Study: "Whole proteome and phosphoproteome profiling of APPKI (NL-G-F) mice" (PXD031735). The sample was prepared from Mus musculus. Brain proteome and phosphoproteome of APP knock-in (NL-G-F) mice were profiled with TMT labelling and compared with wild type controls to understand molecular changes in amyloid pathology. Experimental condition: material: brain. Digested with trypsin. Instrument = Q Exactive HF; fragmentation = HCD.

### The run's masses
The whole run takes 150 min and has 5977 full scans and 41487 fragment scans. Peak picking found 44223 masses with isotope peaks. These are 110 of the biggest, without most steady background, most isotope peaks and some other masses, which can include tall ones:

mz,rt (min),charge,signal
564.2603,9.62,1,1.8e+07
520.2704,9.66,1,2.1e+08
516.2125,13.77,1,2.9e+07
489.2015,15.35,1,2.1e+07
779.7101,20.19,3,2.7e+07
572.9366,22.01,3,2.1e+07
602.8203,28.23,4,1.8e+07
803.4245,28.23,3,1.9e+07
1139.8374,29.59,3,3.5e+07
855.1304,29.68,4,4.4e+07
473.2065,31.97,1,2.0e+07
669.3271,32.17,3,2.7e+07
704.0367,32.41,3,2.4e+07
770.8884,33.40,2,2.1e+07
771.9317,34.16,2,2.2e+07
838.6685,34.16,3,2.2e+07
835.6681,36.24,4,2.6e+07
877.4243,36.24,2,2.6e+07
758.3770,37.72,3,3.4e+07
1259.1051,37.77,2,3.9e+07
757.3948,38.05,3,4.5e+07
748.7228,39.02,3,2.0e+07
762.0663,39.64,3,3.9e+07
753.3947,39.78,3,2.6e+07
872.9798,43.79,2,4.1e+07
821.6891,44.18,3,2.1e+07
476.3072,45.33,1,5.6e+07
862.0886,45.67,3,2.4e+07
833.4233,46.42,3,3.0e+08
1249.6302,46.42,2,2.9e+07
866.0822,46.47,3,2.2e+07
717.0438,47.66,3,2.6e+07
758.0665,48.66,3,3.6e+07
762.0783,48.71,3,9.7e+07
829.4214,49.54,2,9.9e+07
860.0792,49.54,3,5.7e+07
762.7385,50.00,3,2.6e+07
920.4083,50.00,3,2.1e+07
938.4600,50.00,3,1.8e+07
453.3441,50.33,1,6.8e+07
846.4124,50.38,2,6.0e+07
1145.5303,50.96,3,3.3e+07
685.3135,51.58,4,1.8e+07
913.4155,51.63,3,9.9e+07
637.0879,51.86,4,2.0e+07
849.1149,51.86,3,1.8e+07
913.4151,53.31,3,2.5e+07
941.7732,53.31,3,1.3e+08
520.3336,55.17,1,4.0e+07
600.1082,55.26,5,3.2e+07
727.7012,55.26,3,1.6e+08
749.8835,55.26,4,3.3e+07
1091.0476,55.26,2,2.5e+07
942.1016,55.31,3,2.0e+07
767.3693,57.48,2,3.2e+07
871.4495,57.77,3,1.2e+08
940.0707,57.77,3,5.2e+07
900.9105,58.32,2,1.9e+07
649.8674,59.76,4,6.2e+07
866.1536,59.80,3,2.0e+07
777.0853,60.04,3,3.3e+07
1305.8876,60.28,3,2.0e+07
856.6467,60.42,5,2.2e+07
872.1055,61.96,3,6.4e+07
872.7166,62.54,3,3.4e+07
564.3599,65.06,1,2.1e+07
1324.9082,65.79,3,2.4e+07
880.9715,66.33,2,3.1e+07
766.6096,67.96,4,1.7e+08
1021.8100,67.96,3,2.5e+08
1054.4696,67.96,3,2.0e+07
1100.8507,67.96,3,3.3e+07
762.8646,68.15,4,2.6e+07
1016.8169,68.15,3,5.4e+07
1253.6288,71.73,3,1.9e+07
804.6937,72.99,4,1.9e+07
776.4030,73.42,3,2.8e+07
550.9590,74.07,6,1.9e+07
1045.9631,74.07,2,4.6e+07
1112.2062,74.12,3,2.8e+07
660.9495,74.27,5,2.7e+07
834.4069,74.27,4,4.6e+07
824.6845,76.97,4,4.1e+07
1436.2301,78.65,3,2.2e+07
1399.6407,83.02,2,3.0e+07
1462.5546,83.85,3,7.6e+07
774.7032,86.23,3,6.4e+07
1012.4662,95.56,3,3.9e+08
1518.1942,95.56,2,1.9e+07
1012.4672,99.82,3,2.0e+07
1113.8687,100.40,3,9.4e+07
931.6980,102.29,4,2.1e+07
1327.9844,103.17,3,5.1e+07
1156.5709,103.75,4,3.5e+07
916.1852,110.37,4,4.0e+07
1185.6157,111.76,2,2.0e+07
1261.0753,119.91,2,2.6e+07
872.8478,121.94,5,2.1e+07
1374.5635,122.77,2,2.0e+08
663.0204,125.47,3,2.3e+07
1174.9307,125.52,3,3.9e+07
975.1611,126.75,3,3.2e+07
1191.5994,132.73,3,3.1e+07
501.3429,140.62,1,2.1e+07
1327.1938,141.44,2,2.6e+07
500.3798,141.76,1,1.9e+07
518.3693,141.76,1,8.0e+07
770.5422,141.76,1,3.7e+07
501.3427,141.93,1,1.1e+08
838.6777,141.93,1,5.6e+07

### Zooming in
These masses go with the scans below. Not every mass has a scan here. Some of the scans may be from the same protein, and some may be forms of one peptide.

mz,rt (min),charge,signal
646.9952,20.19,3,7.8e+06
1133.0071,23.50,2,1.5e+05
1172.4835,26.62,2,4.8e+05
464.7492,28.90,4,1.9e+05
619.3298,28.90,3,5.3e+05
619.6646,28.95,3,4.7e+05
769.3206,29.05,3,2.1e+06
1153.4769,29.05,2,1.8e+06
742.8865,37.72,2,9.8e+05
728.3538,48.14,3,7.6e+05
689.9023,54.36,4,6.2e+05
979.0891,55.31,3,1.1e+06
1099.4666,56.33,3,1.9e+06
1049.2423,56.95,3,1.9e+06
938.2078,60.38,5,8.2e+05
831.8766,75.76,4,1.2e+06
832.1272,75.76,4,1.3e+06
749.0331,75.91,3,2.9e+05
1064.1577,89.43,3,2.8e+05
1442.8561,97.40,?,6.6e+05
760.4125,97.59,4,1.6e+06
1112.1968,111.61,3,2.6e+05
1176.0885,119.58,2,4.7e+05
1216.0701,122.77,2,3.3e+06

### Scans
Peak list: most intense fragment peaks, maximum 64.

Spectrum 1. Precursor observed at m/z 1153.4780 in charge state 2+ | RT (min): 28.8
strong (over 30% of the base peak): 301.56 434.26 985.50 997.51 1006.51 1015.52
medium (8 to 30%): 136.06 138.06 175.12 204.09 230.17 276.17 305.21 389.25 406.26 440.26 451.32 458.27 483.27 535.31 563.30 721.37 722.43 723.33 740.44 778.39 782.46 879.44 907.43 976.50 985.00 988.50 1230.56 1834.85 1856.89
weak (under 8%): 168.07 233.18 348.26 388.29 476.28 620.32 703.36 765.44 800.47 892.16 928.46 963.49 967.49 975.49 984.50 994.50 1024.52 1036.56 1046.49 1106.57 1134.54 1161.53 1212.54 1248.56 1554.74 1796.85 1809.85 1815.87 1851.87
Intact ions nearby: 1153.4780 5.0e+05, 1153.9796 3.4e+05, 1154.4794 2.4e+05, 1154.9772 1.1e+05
Explained peaks: none made
Best candidate: no confident match

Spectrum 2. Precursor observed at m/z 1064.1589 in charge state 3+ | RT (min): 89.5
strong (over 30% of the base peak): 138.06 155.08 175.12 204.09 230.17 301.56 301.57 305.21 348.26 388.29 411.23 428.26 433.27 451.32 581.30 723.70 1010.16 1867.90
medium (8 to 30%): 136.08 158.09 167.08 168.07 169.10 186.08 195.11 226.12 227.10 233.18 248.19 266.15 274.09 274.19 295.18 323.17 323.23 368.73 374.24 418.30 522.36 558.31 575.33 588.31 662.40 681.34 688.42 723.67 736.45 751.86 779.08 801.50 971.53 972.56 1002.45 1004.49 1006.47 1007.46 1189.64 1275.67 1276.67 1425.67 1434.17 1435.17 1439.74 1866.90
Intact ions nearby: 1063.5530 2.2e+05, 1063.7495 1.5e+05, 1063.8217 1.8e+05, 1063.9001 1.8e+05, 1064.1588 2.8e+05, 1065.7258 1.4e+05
Explained peaks:
b8-H3PO4++	581.30
intact tag	305.21
y4	428.26
y1	175.12
y18-CH4SO isotope	1867.90
y4-NH3	411.23
b1	433.27
y5	575.33
y9	972.56
imm. Y	136.08
y12 isotope	1276.67
y18-CH4SO	1866.90
y7	801.50
y1-NH3	158.09
y12	1275.67
y6	688.42
y2	274.19
y5-NH3	558.31
Best candidate: [TMTpro]-QAS[Phospho]RESTDGSM[Oxidation]NSYSSEGNLIFPGVR with an M+1 precursor
Chance of being right: 0.35
Close rivals: [TMTpro]-QASRES[Phospho]TDGSM[Oxidation]NSYSSEGNLIFPGVR with an M+1 precursor (0.30); [TMTpro]-QASREST[Phospho]DGSM[Oxidation]NSYSSEGNLIFPGVR with an M+1 precursor (0.20); other (0.15)
Positional isomers that this scan does not fully resolve.
Source protein: Regulating synaptic membrane exocytosis 2 (Rims2, D9HP81)

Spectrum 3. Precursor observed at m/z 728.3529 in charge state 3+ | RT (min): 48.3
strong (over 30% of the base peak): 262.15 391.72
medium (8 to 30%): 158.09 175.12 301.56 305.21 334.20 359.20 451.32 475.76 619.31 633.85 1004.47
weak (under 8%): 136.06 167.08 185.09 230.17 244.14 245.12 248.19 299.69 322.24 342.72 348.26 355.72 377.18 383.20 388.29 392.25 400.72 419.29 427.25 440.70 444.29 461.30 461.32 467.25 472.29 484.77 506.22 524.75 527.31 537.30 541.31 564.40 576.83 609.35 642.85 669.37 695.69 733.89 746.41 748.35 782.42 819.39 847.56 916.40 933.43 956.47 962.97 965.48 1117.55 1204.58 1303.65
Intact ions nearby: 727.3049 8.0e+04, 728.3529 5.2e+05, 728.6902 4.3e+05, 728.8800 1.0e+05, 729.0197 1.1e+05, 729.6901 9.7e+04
Explained peaks:
y2	262.15
b4-H3PO4++	391.72
y1	175.12
intact tag	305.21
b9-H3PO4++	633.85
y5	619.31
b3-H3PO4++	334.20
y9	1004.47
y1-NH3	158.09
y11	1204.58
y12	1303.65
y8	933.43
y2-NH3	245.12
b8-H3PO4++	576.83
b10-H3PO4++	669.37
b7-H3PO4++	541.31
y3	377.18
y7	819.39
b6-H3PO4++	484.77
b11-H3PO4++	733.89
b4-H3PO4	782.42
y6	748.35
parent-H3PO4+++	695.69
b2++	299.69
y10	1117.55
y2-H2O	244.14
b6-H2O++	524.75
y8-NH3	916.40
b1	461.32
b4++	440.70
y4	506.22
Best candidate: [TMTpro]-RHS[Phospho]DVSLANAELEDSR
Chance of being right: 0.99
Close rivals: none found
Source protein: Regulating synaptic membrane exocytosis 2 (Rims2, D9HP81)

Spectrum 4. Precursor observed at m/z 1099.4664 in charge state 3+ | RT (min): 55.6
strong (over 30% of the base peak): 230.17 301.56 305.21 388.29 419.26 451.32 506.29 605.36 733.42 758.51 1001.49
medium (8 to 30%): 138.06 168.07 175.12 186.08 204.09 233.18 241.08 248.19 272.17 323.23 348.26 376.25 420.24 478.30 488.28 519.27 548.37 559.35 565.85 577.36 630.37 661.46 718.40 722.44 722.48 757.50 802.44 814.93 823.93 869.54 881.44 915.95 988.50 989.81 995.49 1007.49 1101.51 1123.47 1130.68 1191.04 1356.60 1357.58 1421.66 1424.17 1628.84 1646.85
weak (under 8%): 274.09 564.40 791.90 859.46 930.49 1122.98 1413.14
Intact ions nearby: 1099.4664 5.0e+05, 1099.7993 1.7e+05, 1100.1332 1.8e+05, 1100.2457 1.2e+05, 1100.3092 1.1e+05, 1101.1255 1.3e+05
Explained peaks:
y4	758.51
y1	451.32
intact tag	305.21
b1	419.26
b3	605.36
b2	506.29
b4	733.42
y11++	823.93
b5-H3PO4	802.44
y3	661.46
y7++	565.85
y11-H2O++	814.93
a3	577.36
y13-H3PO4++	915.95
b7-H3PO4	988.50
y12++	881.44
b2-H2O	488.28
y7	1130.68
y5-H2O	869.54
y8++	630.37
y11	1646.85
y11-H2O	1628.84
a2	478.30
y2	564.40
b6-H3PO4	859.46
Best candidate: [TMTpro]-NSVQS[Phospho]GES[Phospho]DS[Phospho]DEEEESREPPIK[TMTpro]
Chance of being right: 0.98
Close rivals: none found
Source protein: E3 ubiquitin-protein ligase MYCBP2 (Mycbp2, Q7TPH6)

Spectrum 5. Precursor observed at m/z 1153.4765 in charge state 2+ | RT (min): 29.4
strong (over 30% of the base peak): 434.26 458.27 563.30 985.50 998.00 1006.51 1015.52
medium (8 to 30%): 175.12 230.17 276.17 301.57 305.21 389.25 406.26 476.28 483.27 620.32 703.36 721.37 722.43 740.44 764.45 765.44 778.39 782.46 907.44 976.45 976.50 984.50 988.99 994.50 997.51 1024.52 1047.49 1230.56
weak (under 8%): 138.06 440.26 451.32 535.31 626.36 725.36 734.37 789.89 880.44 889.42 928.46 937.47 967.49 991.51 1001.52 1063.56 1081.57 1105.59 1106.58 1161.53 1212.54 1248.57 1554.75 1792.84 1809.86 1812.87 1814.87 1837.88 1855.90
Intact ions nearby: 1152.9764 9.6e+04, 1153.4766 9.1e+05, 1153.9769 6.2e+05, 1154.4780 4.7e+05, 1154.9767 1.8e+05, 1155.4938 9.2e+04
Explained peaks:
b1	434.26
y4-H3PO4	458.27
b2	563.30
y7-H3PO4	782.46
y1	175.12
b6	907.44
intact tag	305.21
a1	406.26
b4	721.37
b3	620.32
y3	389.25
b8-H3PO4	1047.49
y2	276.17
b5	778.39
b7-H3PO4	976.45
b4-H2O	703.36
a2	535.31
y7	880.44
b6-H2O	889.42
b10-H3PO4	1161.53
Best candidate: [TMTpro]-EEGTGES[Phospho]AGGS[Phospho]PARS[Phospho]LTR
Chance of being right: 0.90
Close rivals: none found
Source protein: Syntaphilin (Snph, Q80U23)

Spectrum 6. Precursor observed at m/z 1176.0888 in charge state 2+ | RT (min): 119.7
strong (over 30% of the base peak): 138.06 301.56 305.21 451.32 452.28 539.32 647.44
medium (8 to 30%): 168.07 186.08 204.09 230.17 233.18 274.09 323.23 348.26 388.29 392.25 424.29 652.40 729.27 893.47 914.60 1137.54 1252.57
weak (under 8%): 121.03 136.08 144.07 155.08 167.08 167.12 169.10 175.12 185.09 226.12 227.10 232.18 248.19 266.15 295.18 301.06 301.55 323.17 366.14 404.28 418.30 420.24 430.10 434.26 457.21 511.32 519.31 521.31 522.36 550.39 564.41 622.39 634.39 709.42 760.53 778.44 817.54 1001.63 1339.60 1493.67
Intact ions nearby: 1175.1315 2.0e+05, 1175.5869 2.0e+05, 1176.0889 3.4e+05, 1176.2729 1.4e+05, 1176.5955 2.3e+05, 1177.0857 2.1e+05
Explained peaks:
y1	451.32
y3	647.44
b2	539.32
b1	452.28
intact tag	305.21
a1	424.29
b9-H3PO4	1252.57
y6	914.60
b3	652.40
b8-H3PO4	1137.54
b6-H3PO4	893.47
internal-PG	155.08
y4	760.53
y2	550.39
internal-SP-H2O	167.08
b2-H2O	521.31
b4	709.42
internal-SP	185.09
y5	817.54
y7	1001.63
b10-H3PO4	1339.60
b5-H3PO4	778.44
b3-H2O	634.39
b12-H3PO4	1493.67
a2	511.32
Best candidate: [TMTpro]-FSIGS[Phospho]DEDDSPGLPVK[TMTpro]
Chance of being right: 0.99
Close rivals: none found
Source protein: Anion exchange protein 3 (Slc4a3, P16283)

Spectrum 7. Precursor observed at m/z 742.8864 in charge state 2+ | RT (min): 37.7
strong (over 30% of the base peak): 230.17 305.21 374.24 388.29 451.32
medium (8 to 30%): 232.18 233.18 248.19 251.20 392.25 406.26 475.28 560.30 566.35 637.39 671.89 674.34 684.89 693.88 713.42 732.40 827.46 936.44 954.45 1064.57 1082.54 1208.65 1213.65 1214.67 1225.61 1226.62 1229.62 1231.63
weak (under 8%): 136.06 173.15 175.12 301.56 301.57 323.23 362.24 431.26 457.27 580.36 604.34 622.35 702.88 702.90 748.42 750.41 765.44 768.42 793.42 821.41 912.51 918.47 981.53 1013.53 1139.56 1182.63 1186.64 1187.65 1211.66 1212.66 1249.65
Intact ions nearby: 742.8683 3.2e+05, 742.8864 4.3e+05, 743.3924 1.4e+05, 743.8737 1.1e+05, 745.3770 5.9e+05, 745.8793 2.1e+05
Explained peaks:
y1	451.32
intact tag	305.21
y3	637.39
b2-H3PO4	475.28
b1	406.26
y4-NH3	748.42
y6-H3PO4	981.53
y2	580.36
y4	765.44
b3-H3PO4	622.35
y5	912.51
b4-H3PO4	750.41
Best candidate: [TMTpro]-TS[Phospho]FQGEK[TMTpro]
Chance of being right: 0.99
Close rivals: none found
Source protein: Transmembrane protein 179 (Tmem179, Q8BHH9)

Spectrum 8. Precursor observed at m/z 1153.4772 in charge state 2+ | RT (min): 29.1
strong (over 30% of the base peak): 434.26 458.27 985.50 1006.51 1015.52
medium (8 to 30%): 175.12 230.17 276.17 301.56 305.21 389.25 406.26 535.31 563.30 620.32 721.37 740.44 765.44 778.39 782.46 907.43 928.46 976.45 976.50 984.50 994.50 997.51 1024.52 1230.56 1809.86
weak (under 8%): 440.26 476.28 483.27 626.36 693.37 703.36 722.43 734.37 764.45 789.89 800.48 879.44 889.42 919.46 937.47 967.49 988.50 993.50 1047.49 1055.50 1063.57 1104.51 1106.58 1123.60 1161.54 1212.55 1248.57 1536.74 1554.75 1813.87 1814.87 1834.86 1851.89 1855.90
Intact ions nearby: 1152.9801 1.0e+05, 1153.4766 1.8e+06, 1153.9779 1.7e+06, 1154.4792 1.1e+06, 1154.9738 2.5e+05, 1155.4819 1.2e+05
Explained peaks: none made
Best candidate: no reliable match

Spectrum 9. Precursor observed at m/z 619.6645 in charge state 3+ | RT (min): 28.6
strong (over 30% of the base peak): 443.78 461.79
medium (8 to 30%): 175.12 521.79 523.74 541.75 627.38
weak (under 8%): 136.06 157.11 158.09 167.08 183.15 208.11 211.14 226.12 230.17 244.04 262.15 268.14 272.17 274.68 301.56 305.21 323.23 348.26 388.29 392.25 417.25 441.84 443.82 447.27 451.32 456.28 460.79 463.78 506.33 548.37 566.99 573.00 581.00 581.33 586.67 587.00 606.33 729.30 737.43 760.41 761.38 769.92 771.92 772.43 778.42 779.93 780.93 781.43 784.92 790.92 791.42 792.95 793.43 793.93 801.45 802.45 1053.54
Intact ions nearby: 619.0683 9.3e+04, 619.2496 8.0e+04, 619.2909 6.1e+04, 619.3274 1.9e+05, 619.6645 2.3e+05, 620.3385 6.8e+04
Explained peaks:
y1	175.12
y5	627.38
parent-H3PO4+++ isotope	587.00
y7++	456.28
intact tag	305.21
y1-NH3	158.09
y1-H2O	157.11
y3	417.25
b1	392.25
y7-H2O++	447.27
b2++	274.68
parent-H3PO4+++	586.67
Best candidate: [TMTpro]-SRS[Phospho]TEQRPLLER with an M+1 precursor
Chance of being right: 0.45
Close rivals: [TMTpro]-SRST[Phospho]EQRPLLER with an M+1 precursor (0.15); other (0.40)
Positional isomers that this scan does not fully resolve.
Source protein: Regulating synaptic membrane exocytosis 2 (Rims2, D9HP81), if the peptide is right

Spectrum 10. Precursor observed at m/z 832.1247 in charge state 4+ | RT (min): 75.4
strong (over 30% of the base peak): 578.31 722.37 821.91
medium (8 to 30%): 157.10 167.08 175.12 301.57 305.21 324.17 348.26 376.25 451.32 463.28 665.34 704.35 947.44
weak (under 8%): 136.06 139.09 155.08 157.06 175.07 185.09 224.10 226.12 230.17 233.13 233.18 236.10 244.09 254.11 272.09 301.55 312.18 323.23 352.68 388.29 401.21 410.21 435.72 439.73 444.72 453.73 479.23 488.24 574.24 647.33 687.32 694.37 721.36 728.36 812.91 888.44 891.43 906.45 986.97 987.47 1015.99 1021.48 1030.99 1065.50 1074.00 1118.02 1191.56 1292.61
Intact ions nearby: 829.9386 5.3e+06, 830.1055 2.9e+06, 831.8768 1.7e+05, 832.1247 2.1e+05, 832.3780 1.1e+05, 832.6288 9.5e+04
Explained peaks:
b5	722.37
b3	578.31
b4	665.34
b5-H2O	704.35
y1	175.12
b1	376.25
intact tag	305.21
internal-PS-H2O	167.08
b2	463.28
internal-PS-CO	157.10
a1	348.26
internal-SS-H2O	157.06
internal-PS	185.09
y13-NH3++	812.91
b7	906.45
y17-NH3++ isotope	987.47
b4-H2O	647.33
b7-H2O	888.44
y2	312.18
internal-GP	155.08
a5	694.37
internal-SS	175.07
y19-NH3++	1074.00
y17-NH3++	986.97
Best candidate: [TMTpro]-ASDSGPSS[Phospho]SSSSSSSPPRTPFPYITC[Carbamidomethyl]HR with an M+2 precursor
Chance of being right: 0.15
Close rivals: [TMTpro]-ASDSGPSSSSSSSSS[Phospho]PPRTPFPYITC[Carbamidomethyl]HR with an M+2 precursor (0.15); [TMTpro]-ASDSGPSSSSSSSSSPPRTPFPY[Phospho]ITC[Carbamidomethyl]HR with an M+2 precursor (0.10); [TMTpro]-ASDSGPSSSSSSSSSPPRT[Phospho]PFPYITC[Carbamidomethyl]HR with an M+2 precursor (0.10); other (0.50)
Positional isomers that this scan does not fully resolve.
Source protein: Drebrin (Dbn1, Q9QXS6), if the peptide is right

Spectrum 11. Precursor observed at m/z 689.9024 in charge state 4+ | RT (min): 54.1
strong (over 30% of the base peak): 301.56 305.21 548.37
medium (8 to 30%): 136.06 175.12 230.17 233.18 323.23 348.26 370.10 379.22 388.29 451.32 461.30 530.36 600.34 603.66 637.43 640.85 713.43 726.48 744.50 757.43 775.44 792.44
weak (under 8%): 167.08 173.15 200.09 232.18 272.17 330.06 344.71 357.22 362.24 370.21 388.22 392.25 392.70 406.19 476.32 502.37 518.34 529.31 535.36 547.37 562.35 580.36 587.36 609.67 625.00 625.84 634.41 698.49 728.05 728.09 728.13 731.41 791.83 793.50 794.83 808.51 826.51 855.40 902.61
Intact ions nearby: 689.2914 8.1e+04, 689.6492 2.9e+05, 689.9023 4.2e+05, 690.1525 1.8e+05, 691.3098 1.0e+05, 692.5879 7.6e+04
Explained peaks:
y2	548.37
intact tag	305.21
y1	451.32
y4	744.50
y2-H2O	530.36
y4-H2O	726.48
y6++	637.43
b2	518.34
b5-H3PO4	855.40
b3-H3PO4	587.36
b1	362.24
b4-H3PO4++	344.71
Best candidate: [TMTpro]-GRS[Phospho]TS[Phospho]PK[TMTpro]PK[TMTpro]PVPK[TMTpro] with an M+1 precursor
Chance of being right: 0.75
Close rivals: [TMTpro]-GRST[Phospho]S[Phospho]PK[TMTpro]PK[TMTpro]PVPK[TMTpro] with an M+1 precursor (0.20)
Positional isomers that this scan does not fully resolve.
Source protein: E3 ubiquitin-protein ligase MYCBP2 (Mycbp2, Q7TPH6)

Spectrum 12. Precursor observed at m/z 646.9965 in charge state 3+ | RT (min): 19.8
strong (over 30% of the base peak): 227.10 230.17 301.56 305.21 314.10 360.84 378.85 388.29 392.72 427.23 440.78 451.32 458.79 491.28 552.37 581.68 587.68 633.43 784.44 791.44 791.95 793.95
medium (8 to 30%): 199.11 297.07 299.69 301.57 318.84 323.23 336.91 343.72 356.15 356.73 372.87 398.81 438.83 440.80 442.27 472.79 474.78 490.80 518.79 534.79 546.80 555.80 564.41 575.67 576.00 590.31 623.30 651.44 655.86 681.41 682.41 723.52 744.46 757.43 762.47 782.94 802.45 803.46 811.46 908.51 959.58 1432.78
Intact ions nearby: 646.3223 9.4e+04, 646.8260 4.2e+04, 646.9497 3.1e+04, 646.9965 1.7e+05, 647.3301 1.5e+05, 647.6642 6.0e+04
Explained peaks: none made
Best candidate: no confident match

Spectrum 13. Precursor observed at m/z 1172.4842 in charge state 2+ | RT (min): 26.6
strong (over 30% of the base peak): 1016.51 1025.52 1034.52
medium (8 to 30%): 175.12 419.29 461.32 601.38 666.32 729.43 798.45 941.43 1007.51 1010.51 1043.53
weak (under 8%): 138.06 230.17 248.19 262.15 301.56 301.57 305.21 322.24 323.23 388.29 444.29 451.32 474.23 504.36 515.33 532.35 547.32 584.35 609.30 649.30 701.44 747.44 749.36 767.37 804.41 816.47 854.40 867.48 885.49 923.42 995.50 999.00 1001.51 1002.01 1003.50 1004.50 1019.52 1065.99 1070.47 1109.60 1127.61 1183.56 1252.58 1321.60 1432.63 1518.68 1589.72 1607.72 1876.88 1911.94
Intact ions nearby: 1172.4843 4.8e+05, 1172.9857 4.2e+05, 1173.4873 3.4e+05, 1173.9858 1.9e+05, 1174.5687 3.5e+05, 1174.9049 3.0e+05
Explained peaks:
b1	461.32
y9	941.43
y1	175.12
b3-H3PO4	601.38
y6	666.32
b4-H3PO4	729.43
y5	609.30
b2	532.35
y7	767.37
y8	854.40
y12-H3PO4	1252.58
y11	1183.56
a2	504.36
intact tag	305.21
y2	262.15
y9-H2O	923.42
y6-NH3	649.30
y10	1070.47
y7-H2O	749.36
b2-NH3	515.33
Best candidate: [TMTpro]-RAS[Phospho]QS[Phospho]S[Phospho]LESSTGPSYSR
Chance of being right: 0.98
Close rivals: none found
Source protein: Regulating synaptic membrane exocytosis 2 (Rims2, D9HP81)

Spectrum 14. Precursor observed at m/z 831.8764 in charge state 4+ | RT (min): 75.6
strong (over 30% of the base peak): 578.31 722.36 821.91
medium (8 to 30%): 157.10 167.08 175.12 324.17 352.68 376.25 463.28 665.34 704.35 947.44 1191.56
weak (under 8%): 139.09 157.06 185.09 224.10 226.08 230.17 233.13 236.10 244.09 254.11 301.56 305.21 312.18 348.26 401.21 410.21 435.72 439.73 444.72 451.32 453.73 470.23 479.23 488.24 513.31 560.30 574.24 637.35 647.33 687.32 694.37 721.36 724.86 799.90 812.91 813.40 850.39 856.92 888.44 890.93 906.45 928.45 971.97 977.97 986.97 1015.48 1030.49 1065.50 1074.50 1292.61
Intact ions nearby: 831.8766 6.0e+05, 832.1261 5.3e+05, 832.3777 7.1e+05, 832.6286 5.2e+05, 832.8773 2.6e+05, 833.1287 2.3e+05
Explained peaks:
b5	722.36
b3	578.31
b4	665.34
b5-H2O	704.35
y1	175.12
b1	376.25
internal-PS-H2O	167.08
internal-PS-CO	157.10
b2	463.28
b7	906.45
internal-PS	185.09
b7-H2O	888.44
a1	348.26
b4-H2O	647.33
y2	312.18
intact tag	305.21
a5	694.37
y7-H3PO4	928.45
a4	637.35
b3-H2O	560.30
Best candidate: [TMTpro]-ASDSGPSSSSSSSSSPPRTPFPYIT[Phospho]C[Carbamidomethyl]HR with an M+1 precursor
Chance of being right: 0.35
Close rivals: [TMTpro]-ASDSGPSS[Phospho]SSSSSSSPPRTPFPYITC[Carbamidomethyl]HR with an M+1 precursor (0.10); [TMTpro]-ASDSGPSSSSSSSSS[Phospho]PPRTPFPYITC[Carbamidomethyl]HR with an M+1 precursor (0.10); [TMTpro]-ASDSGPSSSSSSSSSPPRT[Phospho]PFPYITC[Carbamidomethyl]HR with an M+1 precursor (0.05); other (0.40)
Positional isomers that this scan does not fully resolve.
Source protein: Drebrin (Dbn1, Q9QXS6), if the peptide is right

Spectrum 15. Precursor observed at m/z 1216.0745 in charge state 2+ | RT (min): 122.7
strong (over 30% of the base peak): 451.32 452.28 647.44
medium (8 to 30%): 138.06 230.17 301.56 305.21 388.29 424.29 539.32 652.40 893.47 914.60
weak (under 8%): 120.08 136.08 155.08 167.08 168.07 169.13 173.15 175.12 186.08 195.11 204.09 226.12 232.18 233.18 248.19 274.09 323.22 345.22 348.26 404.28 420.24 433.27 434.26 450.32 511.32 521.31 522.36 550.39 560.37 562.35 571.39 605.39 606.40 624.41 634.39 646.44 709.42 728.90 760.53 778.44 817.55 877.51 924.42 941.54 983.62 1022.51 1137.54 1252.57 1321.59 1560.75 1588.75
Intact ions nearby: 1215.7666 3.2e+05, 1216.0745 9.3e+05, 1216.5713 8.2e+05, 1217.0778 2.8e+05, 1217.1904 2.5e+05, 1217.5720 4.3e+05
Relative to scan 6, this peptide measures about 79.97 Da heavier. Recurring here: that scan's b3, b4, y1, y2, y3, y4, y5 and y6.
Explained peaks:
y3	647.44
y1	451.32
b1	452.28
b2	539.32
intact tag	305.21
y6	914.60
a1	424.29
b6-H3PO4	893.47
b3	652.40
a3	624.41
y2	550.39
b2-H2O	521.31
b8-H3PO4	1137.54
b5-H3PO4	778.44
b9-H3PO4	1252.57
b3-H2O	634.39
y4	760.53
imm. F	120.08
b4	709.42
y7-H3PO4	983.62
b7-H3PO4	1022.51
internal-PG	155.08
a2	511.32
y5	817.55
Best candidate: [TMTpro]-FSIGS[Phospho]DEDDS[Phospho]PGLPVK[TMTpro]
Chance of being right: 0.99
Close rivals: none found
Source protein: Anion exchange protein 3 (Slc4a3, P16283)

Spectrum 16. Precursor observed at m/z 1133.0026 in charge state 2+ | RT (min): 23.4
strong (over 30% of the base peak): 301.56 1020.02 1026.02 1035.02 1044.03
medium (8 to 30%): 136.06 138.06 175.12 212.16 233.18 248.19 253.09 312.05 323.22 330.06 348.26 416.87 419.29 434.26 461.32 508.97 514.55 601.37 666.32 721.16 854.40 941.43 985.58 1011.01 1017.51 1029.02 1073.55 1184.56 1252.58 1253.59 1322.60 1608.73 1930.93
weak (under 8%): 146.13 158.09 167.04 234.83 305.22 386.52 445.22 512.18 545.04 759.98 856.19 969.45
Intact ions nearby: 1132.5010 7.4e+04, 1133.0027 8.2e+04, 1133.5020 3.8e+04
Explained peaks:
y9	941.43
b1	461.32
b3-H3PO4	601.37
y1	175.12
y6	666.32
y12-H3PO4 isotope	1253.59
y12-H3PO4	1252.58
y8	854.40
y1-NH3	158.09
intact tag	305.22
Best candidate: [TMTpro]-RAS[Phospho]QSS[Phospho]LESSTGPSYSR with an M+1 precursor
Chance of being right: 0.50
Close rivals: [TMTpro]-RASQS[Phospho]S[Phospho]LESSTGPSYSR with an M+1 precursor (0.25); [TMTpro]-RAS[Phospho]QS[Phospho]SLESSTGPSYSR with an M+1 precursor (0.10); other (0.15)
Positional isomers that this scan does not fully resolve.
Source protein: Regulating synaptic membrane exocytosis 2 (Rims2, D9HP81)

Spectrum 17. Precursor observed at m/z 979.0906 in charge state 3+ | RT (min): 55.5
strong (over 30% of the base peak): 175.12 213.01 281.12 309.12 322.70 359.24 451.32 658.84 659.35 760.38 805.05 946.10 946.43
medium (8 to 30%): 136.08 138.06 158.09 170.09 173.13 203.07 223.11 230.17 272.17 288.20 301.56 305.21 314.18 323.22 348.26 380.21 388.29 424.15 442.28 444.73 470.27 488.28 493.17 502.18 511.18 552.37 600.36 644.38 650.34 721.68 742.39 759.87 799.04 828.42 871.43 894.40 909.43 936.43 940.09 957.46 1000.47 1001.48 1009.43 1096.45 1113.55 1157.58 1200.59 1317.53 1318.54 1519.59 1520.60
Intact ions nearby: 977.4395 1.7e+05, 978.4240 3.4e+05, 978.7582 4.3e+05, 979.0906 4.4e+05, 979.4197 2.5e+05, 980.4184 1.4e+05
Explained peaks:
parent-H3PO4+++	946.43
y1	175.12
y5++	322.70
y11++ isotope	659.35
y11++	658.84
y3	359.24
y13++	759.87
y1-NH3	158.09
y4	488.28
y6++	380.21
y16++	909.43
y8-NH3 isotope	1001.48
y5	644.38
y7++	444.73
y2	288.20
internal-PSDSD	502.18
y8-NH3	1000.47
y7-NH3	871.43
y5-NH3++	314.18
imm. Y	136.08
y10-NH3	1200.59
y9-NH3	1113.55
y4-H2O	470.27
y6-NH3	742.39
Best candidate: [Acetyl]-AGS[Phospho]ADSYTSRPSDSDVSLEEDREAIR
Chance of being right: 0.55
Close rivals: [Acetyl]-AGSADS[Phospho]YTSRPSDSDVSLEEDREAIR (0.15); [Acetyl]-AGSADSYTS[Phospho]RPSDSDVSLEEDREAIR (0.10); [Acetyl]-AGSADSYT[Phospho]SRPSDSDVSLEEDREAIR (0.05); other (0.15)
Positional isomers that this scan does not fully resolve.
Source protein: a variant or close relative of Voltage-dependent L-type calcium channel subunit beta-4 (Cacnb4, Q8R0S4)

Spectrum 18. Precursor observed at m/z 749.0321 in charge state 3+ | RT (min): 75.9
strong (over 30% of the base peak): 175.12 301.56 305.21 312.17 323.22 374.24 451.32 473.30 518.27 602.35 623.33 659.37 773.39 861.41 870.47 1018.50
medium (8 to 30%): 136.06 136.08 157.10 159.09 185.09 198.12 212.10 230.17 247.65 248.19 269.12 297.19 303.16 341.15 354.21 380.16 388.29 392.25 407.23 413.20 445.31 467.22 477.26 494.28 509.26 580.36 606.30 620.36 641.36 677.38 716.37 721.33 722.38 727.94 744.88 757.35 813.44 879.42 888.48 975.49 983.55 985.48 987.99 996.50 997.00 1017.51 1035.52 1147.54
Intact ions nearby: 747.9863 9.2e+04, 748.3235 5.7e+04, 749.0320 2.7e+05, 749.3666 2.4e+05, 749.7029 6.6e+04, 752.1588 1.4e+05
Explained peaks:
y1	175.12
y8++	518.27
b4-H3PO4	659.37
b7-H3PO4	870.47
y4++	312.17
y14++	773.39
b3-H3PO4	602.35
b2-H3PO4	473.30
y4	623.33
y8-NH3	1018.50
intact tag	305.21
parent-H3PO4+++	716.37
y4-H2O++	303.16
internal-GPG	212.10
y4-NH3	606.30
y8	1035.52
y8-H2O	1017.51
y3++	247.65
internal-PSLD	413.20
b4	757.35
b6-H3PO4	813.44
imm. Y	136.08
internal-EGPG	341.15
internal-PS-CO	157.10
internal-PS	185.09
internal-GPGG	269.12
b8-H3PO4	983.55
y3	494.28
y5-NH3	721.33
y8-H2O++	509.26
y13++	744.88
y3-NH3	477.26
y9-NH3	1147.54
Best candidate: [TMTpro]-S[Phospho]VEGPGGLEPSLDEYRR
Chance of being right: 0.99
Close rivals: none found
Source protein: Protein FAM171A2 (Fam171a2, A2A699)

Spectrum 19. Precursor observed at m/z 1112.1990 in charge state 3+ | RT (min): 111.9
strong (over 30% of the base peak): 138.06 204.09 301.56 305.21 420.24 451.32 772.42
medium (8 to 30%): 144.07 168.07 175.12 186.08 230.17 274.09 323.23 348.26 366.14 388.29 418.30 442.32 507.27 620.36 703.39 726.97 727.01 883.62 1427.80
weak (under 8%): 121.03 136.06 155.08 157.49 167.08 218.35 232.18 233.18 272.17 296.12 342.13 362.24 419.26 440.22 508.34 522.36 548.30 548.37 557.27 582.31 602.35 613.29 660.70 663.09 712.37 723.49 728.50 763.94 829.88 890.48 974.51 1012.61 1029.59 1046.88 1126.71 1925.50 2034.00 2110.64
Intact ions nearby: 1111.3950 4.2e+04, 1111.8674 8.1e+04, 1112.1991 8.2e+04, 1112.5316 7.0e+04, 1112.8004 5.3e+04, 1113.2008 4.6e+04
Explained peaks:
y1	451.32
b1	420.24
intact tag	305.21
b3	620.36
y2++	442.32
b2	507.27
y2	883.62
b4-H3PO4	703.39
y8	1427.80
b3-H2O	602.35
y5	1126.71
internal-PED	342.13
y9++	763.94
Best candidate: [TMTpro]-DSLT[Phospho]S[Phospho]PEDELGAEVGDEAGDK[TMTpro]K[TMTpro]
Chance of being right: 0.90
Close rivals: none found
Source protein: Protein FAM171A2 (Fam171a2, A2A699)

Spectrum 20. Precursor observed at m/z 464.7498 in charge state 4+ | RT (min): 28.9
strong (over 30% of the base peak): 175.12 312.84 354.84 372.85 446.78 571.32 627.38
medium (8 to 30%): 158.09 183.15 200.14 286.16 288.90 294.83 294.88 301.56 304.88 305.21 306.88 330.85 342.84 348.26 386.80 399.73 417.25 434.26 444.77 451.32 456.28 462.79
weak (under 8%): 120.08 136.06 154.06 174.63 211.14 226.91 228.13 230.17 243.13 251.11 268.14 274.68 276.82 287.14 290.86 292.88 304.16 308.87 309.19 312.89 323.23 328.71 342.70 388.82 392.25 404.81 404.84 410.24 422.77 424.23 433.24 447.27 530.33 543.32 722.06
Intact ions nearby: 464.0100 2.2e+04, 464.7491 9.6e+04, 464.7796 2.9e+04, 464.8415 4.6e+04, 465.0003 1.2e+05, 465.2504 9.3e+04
Explained peaks:
y1	175.12
y5	627.38
y9++	571.32
y3	417.25
y9++++	286.16
y7++	456.28
y1-NH3	158.09
intact tag	305.21
b1	392.25
y2	304.16
y4	530.33
y7-H2O++	447.27
b3-H3PO4++	309.19
y2-NH3	287.14
b5-H3PO4++	424.23
b2++	274.68
Best candidate: [TMTpro]-SRS[Phospho]TEQRPLLER
Chance of being right: 0.90
Close rivals: none found
Source protein: Regulating synaptic membrane exocytosis 2 (Rims2, D9HP81)

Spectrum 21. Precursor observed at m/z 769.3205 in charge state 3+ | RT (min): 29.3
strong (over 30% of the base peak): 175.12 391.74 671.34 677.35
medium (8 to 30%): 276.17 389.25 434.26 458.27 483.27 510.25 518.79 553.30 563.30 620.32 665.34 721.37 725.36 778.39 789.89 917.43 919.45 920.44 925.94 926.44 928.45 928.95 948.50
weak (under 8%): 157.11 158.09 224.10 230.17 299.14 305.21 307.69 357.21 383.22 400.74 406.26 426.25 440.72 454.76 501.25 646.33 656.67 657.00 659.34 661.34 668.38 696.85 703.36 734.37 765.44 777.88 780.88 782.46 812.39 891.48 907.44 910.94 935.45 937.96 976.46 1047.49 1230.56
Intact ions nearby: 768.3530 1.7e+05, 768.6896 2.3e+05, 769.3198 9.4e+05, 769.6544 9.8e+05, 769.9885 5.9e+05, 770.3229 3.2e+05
The same neutral mass as scan 5, in a different charge state and at about the same time. Recurring here: that scan's b2, b3, b4, b5, b6, y1, y2 and y3.
Explained peaks:
y7-H3PO4++	391.74
y1	175.12
y4-H3PO4	458.27
b1	434.26
b2	563.30
b4	721.37
y3	389.25
b5	778.39
y2	276.17
b3	620.32
b6	907.44
b7-H3PO4	976.46
y1-NH3	158.09
y7++	440.72
b4-H2O	703.36
intact tag	305.21
y7-H3PO4	782.46
a1	406.26
b8-H3PO4	1047.49
y1-H2O	157.11
y5-H3PO4++	307.69
Best candidate: [TMTpro]-EEGTGES[Phospho]AGGS[Phospho]PARS[Phospho]LTR
Chance of being right: 0.90
Close rivals: none found
Source protein: Syntaphilin (Snph, Q80U23)

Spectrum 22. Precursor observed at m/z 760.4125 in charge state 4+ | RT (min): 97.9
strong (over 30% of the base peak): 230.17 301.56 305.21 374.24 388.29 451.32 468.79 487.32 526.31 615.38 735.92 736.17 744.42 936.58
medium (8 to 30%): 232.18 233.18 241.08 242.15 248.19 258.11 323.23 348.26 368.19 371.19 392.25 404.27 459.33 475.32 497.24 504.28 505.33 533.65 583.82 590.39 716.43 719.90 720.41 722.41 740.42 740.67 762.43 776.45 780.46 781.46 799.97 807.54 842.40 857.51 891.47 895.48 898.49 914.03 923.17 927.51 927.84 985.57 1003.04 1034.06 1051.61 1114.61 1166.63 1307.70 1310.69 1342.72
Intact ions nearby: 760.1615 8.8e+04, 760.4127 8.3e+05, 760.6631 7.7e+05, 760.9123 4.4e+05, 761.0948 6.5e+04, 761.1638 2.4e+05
Explained peaks:
y5++	468.79
b4-H3PO4	744.42
y1	451.32
y6++	526.31
b2-H3PO4	487.32
intact tag	305.21
parent-H3PO4++++	735.92
parent-H3PO4++++ isotope	736.17
b3-H3PO4	615.38
y5	936.58
y6	1051.61
y8++	799.97
y4++	404.27
b5-H3PO4	857.51
internal-QE	258.11
internal-IQE	371.19
y8+++	533.65
b4	842.40
b7-H3PO4	1114.61
internal-LDK[TMTpro]D	776.45
y4	807.54
b9-H3PO4	1342.72
y10++	914.03
y7++	583.82
b6-H3PO4	985.57
y2-NH3	590.39
b12-H3PO4++	1003.04
y12-NH3++	1034.06
internal-IQ	242.15
y7	1166.63
Best candidate: [TMTpro]-S[Phospho]IQEIQELDK[TMTpro]DDESLRK[TMTpro]
Chance of being right: 0.99
Close rivals: none found
Source protein: Rho GDP-dissociation inhibitor 1 (Arhgdia, Q99PT1)

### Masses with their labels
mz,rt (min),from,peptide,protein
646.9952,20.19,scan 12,unassigned,-
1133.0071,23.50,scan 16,[TMTpro]-RAS[Phospho]QSS[Phospho]LESSTGPSYSR with an M+1 precursor (site uncertain),Rims2
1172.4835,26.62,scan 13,[TMTpro]-RAS[Phospho]QS[Phospho]S[Phospho]LESSTGPSYSR,Rims2
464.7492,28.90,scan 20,[TMTpro]-SRS[Phospho]TEQRPLLER,Rims2
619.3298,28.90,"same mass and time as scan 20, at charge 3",[TMTpro]-SRS[Phospho]TEQRPLLER,Rims2
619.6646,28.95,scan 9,[TMTpro]-SRS[Phospho]TEQRPLLER with an M+1 precursor (only a guess),"Rims2, if the peptide is right"
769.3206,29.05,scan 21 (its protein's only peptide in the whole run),[TMTpro]-EEGTGES[Phospho]AGGS[Phospho]PARS[Phospho]LTR,Snph (rests on one peptide)
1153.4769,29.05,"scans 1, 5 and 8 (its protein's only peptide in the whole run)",[TMTpro]-EEGTGES[Phospho]AGGS[Phospho]PARS[Phospho]LTR,Snph (rests on one peptide)
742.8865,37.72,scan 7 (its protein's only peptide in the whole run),[TMTpro]-TS[Phospho]FQGEK[TMTpro],Tmem179 (rests on one peptide)
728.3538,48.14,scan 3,[TMTpro]-RHS[Phospho]DVSLANAELEDSR,Rims2
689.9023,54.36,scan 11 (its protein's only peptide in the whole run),[TMTpro]-GRS[Phospho]TS[Phospho]PK[TMTpro]PK[TMTpro]PVPK[TMTpro] with an M+1 precursor (site uncertain),Mycbp2 (rests on one peptide)
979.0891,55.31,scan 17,[Acetyl]-AGS[Phospho]ADSYTSRPSDSDVSLEEDREAIR (site uncertain),a variant or close relative of Cacnb4
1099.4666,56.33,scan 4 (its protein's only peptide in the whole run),[TMTpro]-NSVQS[Phospho]GES[Phospho]DS[Phospho]DEEEESREPPIK[TMTpro],Mycbp2 (rests on one peptide)
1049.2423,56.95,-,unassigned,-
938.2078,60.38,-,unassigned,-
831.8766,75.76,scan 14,[TMTpro]-ASDSGPSSSSSSSSSPPRTPFPYIT[Phospho]C[Carbamidomethyl]HR with an M+1 precursor (only a guess),"Dbn1, if the peptide is right"
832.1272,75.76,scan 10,[TMTpro]-ASDSGPSS[Phospho]SSSSSSSPPRTPFPYITC[Carbamidomethyl]HR with an M+2 precursor (only a guess),"Dbn1, if the peptide is right"
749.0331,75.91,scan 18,[TMTpro]-S[Phospho]VEGPGGLEPSLDEYRR,Fam171a2
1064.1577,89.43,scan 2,[TMTpro]-QAS[Phospho]RESTDGSM[Oxidation]NSYSSEGNLIFPGVR with an M+1 precursor (site uncertain),Rims2
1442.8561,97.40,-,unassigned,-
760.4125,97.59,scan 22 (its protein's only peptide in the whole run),[TMTpro]-S[Phospho]IQEIQELDK[TMTpro]DDESLRK[TMTpro],Arhgdia (rests on one peptide)
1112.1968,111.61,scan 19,[TMTpro]-DSLT[Phospho]S[Phospho]PEDELGAEVGDEAGDK[TMTpro]K[TMTpro],Fam171a2
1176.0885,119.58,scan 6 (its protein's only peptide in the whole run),[TMTpro]-FSIGS[Phospho]DEDDSPGLPVK[TMTpro],Slc4a3 (rests on one peptide)
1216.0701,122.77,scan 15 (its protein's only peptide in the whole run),[TMTpro]-FSIGS[Phospho]DEDDS[Phospho]PGLPVK[TMTpro],Slc4a3 (rests on one peptide)

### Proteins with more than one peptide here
- Scans 2, 3, 13, 16 and 20: 4 peptides of Regulating synaptic membrane exocytosis 2 (Rims2, D9HP81). These scans cover residues 367-382, 1079-1090, 1364-1389 and 1555-1571 of its 1572 residues. Scan 9 may belong here too.
- Scans 4 and 11: 2 peptides of E3 ubiquitin-protein ligase MYCBP2 (Mycbp2, Q7TPH6). These scans cover residues 174-195 and 2966-2978 of its 4749 residues.
- Scans 18 and 19: 2 peptides of Protein FAM171A2 (Fam171a2, A2A699). These scans cover residues 445-461 and 784-805 of its 822 residues.